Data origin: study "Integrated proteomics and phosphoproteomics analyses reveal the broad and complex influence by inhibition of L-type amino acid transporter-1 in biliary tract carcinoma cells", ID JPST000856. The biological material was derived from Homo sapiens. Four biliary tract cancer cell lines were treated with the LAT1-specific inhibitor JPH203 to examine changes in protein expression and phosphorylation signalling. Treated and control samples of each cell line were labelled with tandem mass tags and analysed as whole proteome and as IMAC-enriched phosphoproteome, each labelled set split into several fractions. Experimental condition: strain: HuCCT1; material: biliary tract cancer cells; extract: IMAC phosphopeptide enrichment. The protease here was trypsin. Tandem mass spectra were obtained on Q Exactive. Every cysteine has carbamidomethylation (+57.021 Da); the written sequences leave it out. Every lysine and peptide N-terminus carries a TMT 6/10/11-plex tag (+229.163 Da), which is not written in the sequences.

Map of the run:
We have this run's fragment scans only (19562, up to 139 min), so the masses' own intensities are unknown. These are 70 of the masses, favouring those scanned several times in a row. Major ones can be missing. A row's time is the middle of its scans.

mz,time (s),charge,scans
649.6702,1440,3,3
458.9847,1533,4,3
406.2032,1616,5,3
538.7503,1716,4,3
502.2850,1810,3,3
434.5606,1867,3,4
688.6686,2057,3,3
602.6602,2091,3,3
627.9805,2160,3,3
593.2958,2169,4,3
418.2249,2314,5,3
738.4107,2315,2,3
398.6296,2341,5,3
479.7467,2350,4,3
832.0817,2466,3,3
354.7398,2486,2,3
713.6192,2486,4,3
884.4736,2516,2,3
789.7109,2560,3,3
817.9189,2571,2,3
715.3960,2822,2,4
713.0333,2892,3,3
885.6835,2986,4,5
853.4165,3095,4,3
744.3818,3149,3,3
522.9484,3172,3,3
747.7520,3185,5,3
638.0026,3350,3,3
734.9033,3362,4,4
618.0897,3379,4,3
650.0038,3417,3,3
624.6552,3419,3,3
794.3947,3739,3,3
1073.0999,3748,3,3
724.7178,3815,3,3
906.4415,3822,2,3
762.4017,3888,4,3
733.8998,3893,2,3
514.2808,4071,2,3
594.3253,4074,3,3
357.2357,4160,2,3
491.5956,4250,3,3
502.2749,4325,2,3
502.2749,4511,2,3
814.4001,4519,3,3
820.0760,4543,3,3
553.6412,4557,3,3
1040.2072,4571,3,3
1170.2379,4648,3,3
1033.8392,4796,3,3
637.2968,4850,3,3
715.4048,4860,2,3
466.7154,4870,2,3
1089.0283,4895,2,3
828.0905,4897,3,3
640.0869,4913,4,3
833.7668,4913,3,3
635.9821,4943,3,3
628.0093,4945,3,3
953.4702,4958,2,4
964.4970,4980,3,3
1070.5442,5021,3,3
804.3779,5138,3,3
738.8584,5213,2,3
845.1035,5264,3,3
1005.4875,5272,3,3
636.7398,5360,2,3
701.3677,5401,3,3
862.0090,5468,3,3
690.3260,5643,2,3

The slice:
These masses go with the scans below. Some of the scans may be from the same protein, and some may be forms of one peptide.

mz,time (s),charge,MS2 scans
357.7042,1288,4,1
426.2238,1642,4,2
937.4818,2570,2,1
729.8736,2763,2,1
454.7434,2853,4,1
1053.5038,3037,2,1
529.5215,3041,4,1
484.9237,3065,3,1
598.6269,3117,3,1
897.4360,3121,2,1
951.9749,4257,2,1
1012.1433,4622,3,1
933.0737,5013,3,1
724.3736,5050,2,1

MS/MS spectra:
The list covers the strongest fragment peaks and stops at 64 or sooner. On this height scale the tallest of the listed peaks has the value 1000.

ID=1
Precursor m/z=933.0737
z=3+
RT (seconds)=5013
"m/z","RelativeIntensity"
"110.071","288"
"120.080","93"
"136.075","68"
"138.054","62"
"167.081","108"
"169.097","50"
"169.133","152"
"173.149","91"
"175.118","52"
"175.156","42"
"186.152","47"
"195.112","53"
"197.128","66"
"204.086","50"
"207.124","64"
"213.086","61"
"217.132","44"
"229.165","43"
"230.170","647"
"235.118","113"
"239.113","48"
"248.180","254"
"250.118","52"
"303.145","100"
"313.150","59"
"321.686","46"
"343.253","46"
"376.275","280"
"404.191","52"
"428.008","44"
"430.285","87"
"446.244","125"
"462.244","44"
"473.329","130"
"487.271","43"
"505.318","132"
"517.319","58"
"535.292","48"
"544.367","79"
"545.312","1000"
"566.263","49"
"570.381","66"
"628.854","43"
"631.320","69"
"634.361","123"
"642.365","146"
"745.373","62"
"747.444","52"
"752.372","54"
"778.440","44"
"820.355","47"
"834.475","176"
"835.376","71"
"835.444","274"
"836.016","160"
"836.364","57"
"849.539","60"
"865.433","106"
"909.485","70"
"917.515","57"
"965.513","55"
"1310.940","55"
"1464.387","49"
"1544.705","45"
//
Matched peaks:
545.31: b3
230.17: whole tag
110.07: imm(H)
642.37: b4
865.43: y7
303.15: y2
120.08: imm(F)
430.29: b2
909.49: b7-H3PO4
631.32: y5
313.15: int(PSQ)
517.32: a3
404.19: y3
343.25: b1
462.24: int(PHVQ)
ID: LSDPPTS(+79.97)PSS(+79.97)PSQMMPHVQTHF
Probability: 0.35
Alternative assignments: LSDPPTS(+79.97)PS(+79.97)SPSQMMPHVQTHF (0.15); LSDPPTS(+79.97)PSSPS(+79.97)QMMPHVQTHF (0.10); LSDPPT(+79.97)SPSS(+79.97)PSQMMPHVQTHF (0.10)
The doubt is over which residue is modified.
Protein: Myotubularin (MTM1, Q13496), if the peptide is right

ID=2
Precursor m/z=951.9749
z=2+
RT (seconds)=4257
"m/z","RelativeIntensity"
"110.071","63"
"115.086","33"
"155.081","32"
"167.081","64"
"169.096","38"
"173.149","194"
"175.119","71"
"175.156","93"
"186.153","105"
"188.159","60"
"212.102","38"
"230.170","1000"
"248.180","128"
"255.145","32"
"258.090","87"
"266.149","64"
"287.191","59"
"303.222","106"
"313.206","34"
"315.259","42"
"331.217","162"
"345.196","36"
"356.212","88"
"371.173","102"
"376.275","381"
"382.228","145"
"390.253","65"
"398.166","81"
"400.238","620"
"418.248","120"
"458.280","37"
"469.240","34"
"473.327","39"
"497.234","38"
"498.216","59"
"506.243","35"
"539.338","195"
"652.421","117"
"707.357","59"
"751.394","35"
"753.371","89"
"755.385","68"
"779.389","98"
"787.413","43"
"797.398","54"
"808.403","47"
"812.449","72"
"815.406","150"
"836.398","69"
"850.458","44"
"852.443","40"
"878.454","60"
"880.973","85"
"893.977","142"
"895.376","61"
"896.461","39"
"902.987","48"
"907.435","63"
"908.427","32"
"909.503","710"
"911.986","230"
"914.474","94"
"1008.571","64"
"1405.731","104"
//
Matched peaks: none made
ID: unidentified

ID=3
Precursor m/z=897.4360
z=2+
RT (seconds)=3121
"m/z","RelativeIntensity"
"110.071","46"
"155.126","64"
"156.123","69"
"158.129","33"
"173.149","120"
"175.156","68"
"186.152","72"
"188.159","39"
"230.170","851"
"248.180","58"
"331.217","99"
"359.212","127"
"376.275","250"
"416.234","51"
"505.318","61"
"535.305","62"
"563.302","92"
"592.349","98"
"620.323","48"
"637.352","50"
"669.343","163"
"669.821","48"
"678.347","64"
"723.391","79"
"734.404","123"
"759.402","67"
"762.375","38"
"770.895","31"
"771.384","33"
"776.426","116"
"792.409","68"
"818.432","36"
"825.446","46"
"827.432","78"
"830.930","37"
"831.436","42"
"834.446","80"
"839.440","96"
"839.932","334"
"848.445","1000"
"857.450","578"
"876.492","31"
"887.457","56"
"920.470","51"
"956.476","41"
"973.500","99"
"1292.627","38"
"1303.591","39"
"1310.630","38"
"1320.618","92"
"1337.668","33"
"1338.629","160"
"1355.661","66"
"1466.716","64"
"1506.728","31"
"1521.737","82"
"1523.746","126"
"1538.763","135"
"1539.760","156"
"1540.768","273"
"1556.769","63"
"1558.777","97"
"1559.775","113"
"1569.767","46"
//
Matched peaks:
848.45: prec-H3PO4++
230.17: whole tag
376.28: y1
669.34: y10-H3PO4++
359.21: b1
776.43: b5
973.50: b7-H3PO4
331.22: a1
592.35: y3
1320.62: b10-H3PO4
563.30: b3
723.39: y4
792.41: y5-H3PO4
759.40: b5-NH3
535.31: a3
505.32: y2
887.46: b6-NH3
416.23: b2
920.47: y6-H3PO4
620.32: b4
ID: EGFGRQS(+79.97)MSEK
Probability: 0.99
Alternative assignments: none in contention
Protein: Partitioning defective 3 homolog (PARD3, Q8TEW0)

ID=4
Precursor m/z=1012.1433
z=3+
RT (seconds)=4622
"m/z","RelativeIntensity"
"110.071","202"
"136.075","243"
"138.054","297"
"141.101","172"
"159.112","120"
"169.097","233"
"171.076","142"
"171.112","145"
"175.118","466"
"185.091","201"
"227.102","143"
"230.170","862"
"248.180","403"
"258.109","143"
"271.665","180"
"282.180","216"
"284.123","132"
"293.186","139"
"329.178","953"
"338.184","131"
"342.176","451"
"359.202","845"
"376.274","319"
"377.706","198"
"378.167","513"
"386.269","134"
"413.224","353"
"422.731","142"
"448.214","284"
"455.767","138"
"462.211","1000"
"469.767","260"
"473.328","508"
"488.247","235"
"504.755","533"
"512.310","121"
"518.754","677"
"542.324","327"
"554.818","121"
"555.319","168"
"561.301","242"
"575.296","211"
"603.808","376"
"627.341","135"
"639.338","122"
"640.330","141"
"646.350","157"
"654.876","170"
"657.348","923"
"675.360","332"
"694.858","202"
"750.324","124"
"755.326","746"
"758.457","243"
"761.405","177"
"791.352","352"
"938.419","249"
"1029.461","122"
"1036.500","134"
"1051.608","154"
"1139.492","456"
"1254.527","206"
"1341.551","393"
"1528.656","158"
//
Matched peaks:
462.21: b6++
329.18: b4-H3PO4++
657.35: b4-H3PO4
230.17: whole tag
359.20: y3
755.33: b4
518.75: b7++
378.17: b4++
175.12: y1
1139.49: y10
342.18: y3-NH3
1341.55: y12
603.81: b9++
413.22: b6-H3PO4++
791.35: y7
542.32: b3-H3PO4
469.77: b7-H3PO4++
938.42: y8
488.25: y4
169.10: int(PA)
282.18: int(PAL)
575.30: b8++
1254.53: y11
694.86: b11-H2O++
185.09: int(PS)
377.71: b5-H3PO4++
271.67: b3-H3PO4++
141.10: int(PA-CO)
654.88: b11-H3PO4++
1051.61: b8-H3PO4
171.11: int(IG)
227.10: int(EP)
1036.50: b7
386.27: b1
284.12: int(DPA)
554.82: b9-H3PO4++
ID: RS(+79.97)SDPALIGLSTSVSDSNFSSEEPSR
Probability: 0.60
Alternative assignments: RSS(+79.97)DPALIGLSTSVSDSNFSSEEPSR (0.40)
The doubt is over which residue is modified.
Protein: Partitioning defective 3 homolog (PARD3, Q8TEW0)

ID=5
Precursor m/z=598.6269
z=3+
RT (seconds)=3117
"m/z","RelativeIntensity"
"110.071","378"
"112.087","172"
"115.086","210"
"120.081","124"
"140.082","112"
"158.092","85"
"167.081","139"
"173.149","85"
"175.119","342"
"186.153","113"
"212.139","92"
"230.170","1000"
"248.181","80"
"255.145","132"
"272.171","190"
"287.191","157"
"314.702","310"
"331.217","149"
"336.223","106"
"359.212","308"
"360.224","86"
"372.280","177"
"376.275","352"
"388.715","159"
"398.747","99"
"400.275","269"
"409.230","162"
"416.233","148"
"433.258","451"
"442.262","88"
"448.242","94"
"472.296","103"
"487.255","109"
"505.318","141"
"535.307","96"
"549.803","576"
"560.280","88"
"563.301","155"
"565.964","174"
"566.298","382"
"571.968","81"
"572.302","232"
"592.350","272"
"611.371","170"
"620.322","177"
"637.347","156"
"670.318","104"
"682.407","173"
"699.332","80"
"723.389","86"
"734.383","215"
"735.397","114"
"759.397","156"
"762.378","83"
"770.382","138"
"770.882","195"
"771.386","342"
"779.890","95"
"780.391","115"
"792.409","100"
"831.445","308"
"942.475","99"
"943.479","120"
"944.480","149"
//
Same neutral mass as scan 3, at another charge and at about the same time. Shared peaks include scan 3's b1, b2, b3, b4, y1, y2, y3 and y4.
Matched peaks:
230.17: whole tag
376.28: y1
359.21: b1
592.35: y3
620.32: b4
565.96: prec-H3PO4+++
112.09: imm(R-NH3)
388.72: b5++
759.40: b5-NH3
563.30: b3
331.22: a1
416.23: b2
505.32: y2
120.08: imm(F)
487.26: b7-H3PO4++
792.41: y5-H3PO4
535.31: a3
723.39: y4
ID: EGFGRQS(+79.97)MSEK
Probability: 0.99
Alternative assignments: none in contention
Protein: Partitioning defective 3 homolog (PARD3, Q8TEW0)

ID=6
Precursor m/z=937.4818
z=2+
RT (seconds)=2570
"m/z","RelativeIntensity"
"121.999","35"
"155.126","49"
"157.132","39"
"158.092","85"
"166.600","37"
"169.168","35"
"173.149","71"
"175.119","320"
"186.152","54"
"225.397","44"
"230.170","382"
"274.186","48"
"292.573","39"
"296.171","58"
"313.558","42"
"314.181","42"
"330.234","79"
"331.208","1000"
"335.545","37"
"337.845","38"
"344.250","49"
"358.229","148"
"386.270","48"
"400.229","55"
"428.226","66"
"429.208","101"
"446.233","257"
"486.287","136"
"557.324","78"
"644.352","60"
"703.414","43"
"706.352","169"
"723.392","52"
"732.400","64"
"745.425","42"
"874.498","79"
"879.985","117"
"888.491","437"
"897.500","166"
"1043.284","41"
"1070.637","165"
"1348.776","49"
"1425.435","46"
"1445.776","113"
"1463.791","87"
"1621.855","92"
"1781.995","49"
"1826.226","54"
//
Matched peaks:
331.21: y3
888.49: prec-H3PO4++
230.17: whole tag
175.12: y1
446.23: y4
706.35: y6
1070.64: b6-H3PO4
358.23: b1
486.29: b2
1445.78: b9-H3PO4
429.21: y4-NH3
158.09: y1-NH3
330.23: a1
557.32: b3
428.23: y4-H2O
644.35: b4
723.39: b9-H3PO4++
274.19: y2
314.18: y3-NH3
ID: QQASKS(+79.97)PYN(+0.98)GVR
Probability: 0.90
Alternative assignments: none in contention
Protein: Cyclin-L1 (CCNL1, Q9UK58)

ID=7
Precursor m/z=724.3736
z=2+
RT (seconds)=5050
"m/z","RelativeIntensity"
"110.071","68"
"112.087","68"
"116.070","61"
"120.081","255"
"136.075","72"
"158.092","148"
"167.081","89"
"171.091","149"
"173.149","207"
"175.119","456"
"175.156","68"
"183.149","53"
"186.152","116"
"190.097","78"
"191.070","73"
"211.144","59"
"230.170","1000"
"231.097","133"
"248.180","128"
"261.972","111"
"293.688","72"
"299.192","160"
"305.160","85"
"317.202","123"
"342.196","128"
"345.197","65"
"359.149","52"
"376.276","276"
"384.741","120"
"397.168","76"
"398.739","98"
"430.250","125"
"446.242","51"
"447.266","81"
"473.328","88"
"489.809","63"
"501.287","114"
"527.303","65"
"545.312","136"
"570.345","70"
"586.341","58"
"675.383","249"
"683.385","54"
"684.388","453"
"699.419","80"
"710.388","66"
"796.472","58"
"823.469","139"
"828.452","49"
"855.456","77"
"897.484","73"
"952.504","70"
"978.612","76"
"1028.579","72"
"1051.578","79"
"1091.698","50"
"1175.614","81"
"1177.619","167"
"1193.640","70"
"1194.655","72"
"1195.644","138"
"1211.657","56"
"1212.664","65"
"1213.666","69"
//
Matched peaks:
230.17: whole tag
175.12: y1
120.08: imm(F)
675.38: prec-H3PO4++
158.09: y1-NH3
823.47: y7
305.16: y2-NH3
1051.58: y9
397.17: b1
1028.58: b8-H3PO4
952.50: y8
112.09: imm(R-NH3)
710.39: y6
527.30: b3-H3PO4
ID: S(+79.97)VELTSSLFR
Probability: 0.99
Alternative assignments: none in contention
Protein: Catenin beta-1 (CTNNB1, P35222)

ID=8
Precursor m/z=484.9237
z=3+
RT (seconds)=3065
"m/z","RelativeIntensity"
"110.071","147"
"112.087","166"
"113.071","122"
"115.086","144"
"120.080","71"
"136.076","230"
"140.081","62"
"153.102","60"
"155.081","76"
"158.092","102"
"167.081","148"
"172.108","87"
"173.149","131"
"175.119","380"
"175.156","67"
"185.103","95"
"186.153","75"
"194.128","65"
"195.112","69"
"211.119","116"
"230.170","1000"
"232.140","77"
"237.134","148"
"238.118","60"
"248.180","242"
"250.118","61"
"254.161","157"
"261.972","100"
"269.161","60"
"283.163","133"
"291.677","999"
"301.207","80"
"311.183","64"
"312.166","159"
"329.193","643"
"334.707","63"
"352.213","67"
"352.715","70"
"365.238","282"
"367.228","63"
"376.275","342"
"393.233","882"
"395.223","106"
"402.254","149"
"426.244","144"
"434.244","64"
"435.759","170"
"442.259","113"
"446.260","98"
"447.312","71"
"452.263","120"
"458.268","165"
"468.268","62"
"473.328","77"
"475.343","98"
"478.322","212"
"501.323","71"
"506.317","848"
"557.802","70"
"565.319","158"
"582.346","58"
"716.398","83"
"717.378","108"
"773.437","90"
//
Matched peaks:
230.17: whole tag
291.68: y5++
393.23: b1
506.32: b2
329.19: y3
175.12: y1
365.24: a1
136.08: imm(Y)
478.32: a2
112.09: imm(R-NH3)
312.17: y3-NH3
565.32: y5-NH3
254.16: int(PR)
283.16: y5-NH3++
452.26: prec-H3PO4+++
158.09: y1-NH3
773.44: b5-H3PO4
232.14: y2
155.08: int(PG)
311.18: y3-H2O
468.27: y4-NH3
582.35: y5
ID: YLPST(+79.97)PRPGR
Probability: 0.90
Alternative assignments: YLPS(+79.97)TPRPGR (0.10)
The doubt is over which residue is modified.
Protein: MARVEL domain-containing protein 3 (MARVELD3, Q96A59)

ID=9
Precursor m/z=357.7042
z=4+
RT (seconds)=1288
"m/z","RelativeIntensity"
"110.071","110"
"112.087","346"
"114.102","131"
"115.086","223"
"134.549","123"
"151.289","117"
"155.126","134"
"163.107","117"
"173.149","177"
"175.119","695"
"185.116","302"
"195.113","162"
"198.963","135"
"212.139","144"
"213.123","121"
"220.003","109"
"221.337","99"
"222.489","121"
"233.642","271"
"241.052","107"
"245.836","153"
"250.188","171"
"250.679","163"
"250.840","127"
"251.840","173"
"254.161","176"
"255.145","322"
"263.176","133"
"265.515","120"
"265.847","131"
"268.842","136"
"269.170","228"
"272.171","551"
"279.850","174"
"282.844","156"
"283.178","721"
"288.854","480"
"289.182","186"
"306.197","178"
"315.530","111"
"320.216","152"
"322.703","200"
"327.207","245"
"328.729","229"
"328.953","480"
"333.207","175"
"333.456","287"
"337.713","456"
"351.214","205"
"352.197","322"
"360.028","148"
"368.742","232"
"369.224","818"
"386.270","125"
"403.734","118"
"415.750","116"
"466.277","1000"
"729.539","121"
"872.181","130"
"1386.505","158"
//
Matched peaks:
466.28: y4
369.22: y3
175.12: y1
272.17: y2
112.09: imm(R-NH3)
255.15: y2-NH3
352.20: y3-NH3
185.12: y3++
233.64: y4++
351.21: y3-H2O
254.16: y2-H2O
333.21: prec-H3PO4++++
320.22: b3++
263.18: b2-NH3++
265.85: b4+++
386.27: b1
ID: RRPRS(+79.97)PPPR
Probability: 0.99
Alternative assignments: none in contention
Protein: Prickle planar cell polarity protein 3 (PRICKLE3, O43900)

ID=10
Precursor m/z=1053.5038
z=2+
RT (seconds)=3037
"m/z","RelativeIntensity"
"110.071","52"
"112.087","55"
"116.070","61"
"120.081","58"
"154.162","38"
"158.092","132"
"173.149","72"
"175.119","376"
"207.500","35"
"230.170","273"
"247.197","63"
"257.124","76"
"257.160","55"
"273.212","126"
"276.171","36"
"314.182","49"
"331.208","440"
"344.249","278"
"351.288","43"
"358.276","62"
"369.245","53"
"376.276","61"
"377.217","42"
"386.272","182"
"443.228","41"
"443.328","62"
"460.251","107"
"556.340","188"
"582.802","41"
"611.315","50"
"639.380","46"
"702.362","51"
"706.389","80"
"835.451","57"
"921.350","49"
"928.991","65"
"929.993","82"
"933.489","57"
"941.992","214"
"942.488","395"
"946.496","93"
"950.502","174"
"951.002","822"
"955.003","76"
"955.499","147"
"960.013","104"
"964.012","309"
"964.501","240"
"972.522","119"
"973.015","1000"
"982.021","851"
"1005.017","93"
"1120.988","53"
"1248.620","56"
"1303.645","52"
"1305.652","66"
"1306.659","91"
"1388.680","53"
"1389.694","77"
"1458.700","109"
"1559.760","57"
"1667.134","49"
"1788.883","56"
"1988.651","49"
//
Matched peaks:
331.21: y3
175.12: y1
230.17: whole tag
556.34: b3-H3PO4
386.27: b1
158.09: y1-NH3
460.25: y4
1306.66: y12 M+1
706.39: y6
1305.65: y12
358.28: a1
120.08: imm(F)
1248.62: y11
112.09: imm(R-NH3)
257.16: y2-NH3
314.18: y3-NH3
443.23: y4-NH3
ID: RTS(+79.97)M(+15.99)GGTQQQFVEGVR
Probability: 0.70
Alternative assignments: RT(+79.97)SM(+15.99)GGTQQQFVEGVR (0.25)
The doubt is over which residue is modified.
Protein: Catenin beta-1 (CTNNB1, P35222)

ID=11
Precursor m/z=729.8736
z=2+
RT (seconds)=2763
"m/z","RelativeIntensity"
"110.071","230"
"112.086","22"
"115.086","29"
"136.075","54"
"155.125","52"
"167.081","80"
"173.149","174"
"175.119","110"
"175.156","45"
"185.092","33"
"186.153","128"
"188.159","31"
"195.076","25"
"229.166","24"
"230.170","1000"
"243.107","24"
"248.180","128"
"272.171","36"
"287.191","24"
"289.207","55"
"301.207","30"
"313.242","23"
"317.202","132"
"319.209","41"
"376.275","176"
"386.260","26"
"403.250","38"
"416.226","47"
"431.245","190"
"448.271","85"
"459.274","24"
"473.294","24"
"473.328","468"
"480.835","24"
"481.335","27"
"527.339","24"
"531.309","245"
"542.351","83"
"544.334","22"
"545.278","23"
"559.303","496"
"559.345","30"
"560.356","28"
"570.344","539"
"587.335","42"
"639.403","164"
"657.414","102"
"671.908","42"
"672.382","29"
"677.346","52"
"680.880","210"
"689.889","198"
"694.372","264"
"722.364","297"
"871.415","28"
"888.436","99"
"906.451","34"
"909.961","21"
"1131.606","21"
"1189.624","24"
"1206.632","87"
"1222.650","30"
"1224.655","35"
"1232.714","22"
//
Matched peaks:
230.17: whole tag
559.30: b3
473.33: y2
722.36: b4
694.37: a4
531.31: a3
680.88: prec-H3PO4++
431.25: b2
376.28: y1
639.40: y4-H3PO4
317.20: b1
888.44: b6-H3PO4
542.35: y3-H3PO4
289.21: a1
136.08: imm(Y)
403.25: a2
ID: SNQYPS(+79.97)PK
Probability: 0.99
Alternative assignments: none in contention
Protein: SUN domain-containing ossification factor (SUCO, Q9UBS9)

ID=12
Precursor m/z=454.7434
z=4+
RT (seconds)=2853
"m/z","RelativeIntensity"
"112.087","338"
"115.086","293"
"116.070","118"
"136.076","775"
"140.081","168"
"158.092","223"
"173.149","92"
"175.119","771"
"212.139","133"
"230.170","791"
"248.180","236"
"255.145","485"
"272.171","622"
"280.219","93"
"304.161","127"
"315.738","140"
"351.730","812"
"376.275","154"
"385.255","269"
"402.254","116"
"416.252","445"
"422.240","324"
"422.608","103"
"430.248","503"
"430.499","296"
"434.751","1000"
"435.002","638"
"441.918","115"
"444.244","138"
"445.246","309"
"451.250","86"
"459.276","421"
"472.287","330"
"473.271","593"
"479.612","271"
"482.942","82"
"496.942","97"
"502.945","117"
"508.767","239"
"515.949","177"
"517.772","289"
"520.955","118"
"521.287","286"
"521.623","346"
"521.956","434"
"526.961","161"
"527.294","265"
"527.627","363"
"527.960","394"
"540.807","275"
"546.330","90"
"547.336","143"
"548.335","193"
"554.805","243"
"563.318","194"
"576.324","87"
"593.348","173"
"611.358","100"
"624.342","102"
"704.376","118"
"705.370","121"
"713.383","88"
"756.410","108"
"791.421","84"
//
Matched peaks:
351.73: b2++
230.17: whole tag
136.08: imm(Y)
175.12: y1
272.17: y2
473.27: b4++
430.25: prec-H3PO4++++
255.15: y2-NH3
416.25: b3++
112.09: imm(R-NH3)
422.24: b6+++
430.50: prec-H3PO4++++ M+1
385.26: y3
554.81: b5++
508.77: y8-H3PO4++
158.09: y1-NH3
444.24: y7-H3PO4++
624.34: b6-NH3++
ID: KDENYRS(+79.97)LPR
Probability: 0.95
Alternative assignments: none in contention
Protein: Partitioning defective 3 homolog (PARD3, Q8TEW0)

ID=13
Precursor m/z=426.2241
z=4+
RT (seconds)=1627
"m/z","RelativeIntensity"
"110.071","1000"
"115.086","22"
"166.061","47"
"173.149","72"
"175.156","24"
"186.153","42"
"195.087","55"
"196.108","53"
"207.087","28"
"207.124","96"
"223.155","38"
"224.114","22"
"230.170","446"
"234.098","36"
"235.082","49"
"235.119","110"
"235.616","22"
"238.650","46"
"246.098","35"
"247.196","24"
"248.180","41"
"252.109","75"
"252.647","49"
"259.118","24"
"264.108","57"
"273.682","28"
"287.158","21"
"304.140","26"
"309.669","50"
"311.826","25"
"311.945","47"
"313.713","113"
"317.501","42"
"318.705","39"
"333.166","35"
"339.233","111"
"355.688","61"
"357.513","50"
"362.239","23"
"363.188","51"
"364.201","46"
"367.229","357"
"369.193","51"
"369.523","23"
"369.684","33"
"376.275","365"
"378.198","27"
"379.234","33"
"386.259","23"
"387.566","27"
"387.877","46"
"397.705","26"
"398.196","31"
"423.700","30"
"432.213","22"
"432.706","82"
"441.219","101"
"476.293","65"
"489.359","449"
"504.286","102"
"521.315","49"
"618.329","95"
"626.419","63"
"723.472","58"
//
Matched peaks:
110.07: imm(H)
489.36: y2
230.17: whole tag
376.28: y1
367.23: b1
313.71: y3++
339.23: a1
235.12: int(PH)
504.29: b2
441.22: b6-H3PO4++
207.12: int(PH-CO)
618.33: b3
252.11: int(HN)
476.29: a2
626.42: y3
723.47: y4
195.09: int(HG)
369.19: b4-H2O++
309.67: b3++
252.65: b2++
369.68: b4-NH3++
398.20: b5-NH3++
378.20: b4++
397.71: b5-H2O++
362.24: y4++
224.11: int(HN-CO)
ID: HHNHGS(+79.97)PHLK
Probability: 0.99
Alternative assignments: none in contention
Protein: Cyclin-L1 (CCNL1, Q9UK58)

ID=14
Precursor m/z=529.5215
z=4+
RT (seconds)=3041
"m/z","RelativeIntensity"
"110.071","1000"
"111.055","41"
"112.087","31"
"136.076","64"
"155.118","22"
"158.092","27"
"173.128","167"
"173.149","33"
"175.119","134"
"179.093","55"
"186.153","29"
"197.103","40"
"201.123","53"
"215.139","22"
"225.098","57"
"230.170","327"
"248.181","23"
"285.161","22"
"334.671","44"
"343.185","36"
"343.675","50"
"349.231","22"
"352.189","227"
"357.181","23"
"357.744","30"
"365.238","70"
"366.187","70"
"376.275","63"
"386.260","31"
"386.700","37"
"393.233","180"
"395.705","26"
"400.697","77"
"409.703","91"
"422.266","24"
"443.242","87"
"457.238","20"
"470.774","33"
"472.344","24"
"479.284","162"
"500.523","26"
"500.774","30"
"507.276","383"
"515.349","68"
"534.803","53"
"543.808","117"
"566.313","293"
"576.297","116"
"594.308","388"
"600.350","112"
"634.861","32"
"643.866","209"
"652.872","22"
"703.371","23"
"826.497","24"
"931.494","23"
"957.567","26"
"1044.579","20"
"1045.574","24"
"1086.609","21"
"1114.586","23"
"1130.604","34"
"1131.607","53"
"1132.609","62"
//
Matched peaks:
110.07: imm(H)
594.31: b3
507.28: b2
230.17: whole tag
566.31: a3
643.87: y9-H3PO4++
393.23: b1
173.13: int(SL-CO)
479.28: a2
175.12: y1
543.81: y7-H3PO4++
576.30: b3-H2O
600.35: y8-H3PO4++
409.70: b5++
400.70: b5-H2O++
365.24: a1
366.19: b4++
515.35: y2-NH3
136.08: imm(Y)
225.10: int(SH)
201.12: int(SL)
197.10: int(SH-CO)
112.09: imm(R-NH3)
357.74: y4-H3PO4++
158.09: y1-NH3
957.57: y6-H3PO4
422.27: y5-H3PO4++
357.18: b4-H2O++
1086.61: y7-H3PO4
457.24: b6-H2O++
ID: YNSHSLENES(+79.97)IKR
Probability: 0.99
Alternative assignments: none in contention
Protein: Myotubularin (MTM1, Q13496)

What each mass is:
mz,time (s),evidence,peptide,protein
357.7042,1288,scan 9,RRPRS(+79.97)PPPR,PRICKLE3
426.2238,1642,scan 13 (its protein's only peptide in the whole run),HHNHGS(+79.97)PHLK,CCNL1 (rests on one peptide)
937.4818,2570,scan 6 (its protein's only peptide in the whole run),QQASKS(+79.97)PYN(+0.98)GVR,CCNL1 (rests on one peptide)
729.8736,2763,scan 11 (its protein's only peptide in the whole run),SNQYPS(+79.97)PK,SUCO (rests on one peptide)
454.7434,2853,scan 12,KDENYRS(+79.97)LPR,PARD3
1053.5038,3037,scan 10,RTS(+79.97)M(+15.99)GGTQQQFVEGVR (site uncertain),CTNNB1
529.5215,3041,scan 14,YNSHSLENES(+79.97)IKR,MTM1
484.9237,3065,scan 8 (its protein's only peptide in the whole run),YLPST(+79.97)PRPGR (site uncertain),MARVELD3 (rests on one peptide)
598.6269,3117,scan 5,EGFGRQS(+79.97)MSEK,PARD3
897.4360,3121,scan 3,EGFGRQS(+79.97)MSEK,PARD3
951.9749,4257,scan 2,no label,-
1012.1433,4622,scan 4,RS(+79.97)SDPALIGLSTSVSDSNFSSEEPSR (site uncertain),PARD3
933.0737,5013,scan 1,LSDPPTS(+79.97)PSS(+79.97)PSQMMPHVQTHF (only a guess),"MTM1, if the peptide is right"
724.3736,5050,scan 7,S(+79.97)VELTSSLFR,CTNNB1

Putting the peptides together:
- Scans 3, 4, 5 and 12: 3 peptides of Partitioning defective 3 homolog (PARD3, Q8TEW0). These scans cover residues 142-167, 195-204 and 821-831 of its 1356 residues.
- Scans 6 and 13: 2 peptides of Cyclin-L1 (CCNL1, Q9UK58). These scans cover residues 369-380 and 440-449 of its 526 residues.
- Scans 7 and 10: 2 peptides of Catenin beta-1 (CTNNB1, P35222). These scans cover residues 550-565 and 675-684 of its 781 residues.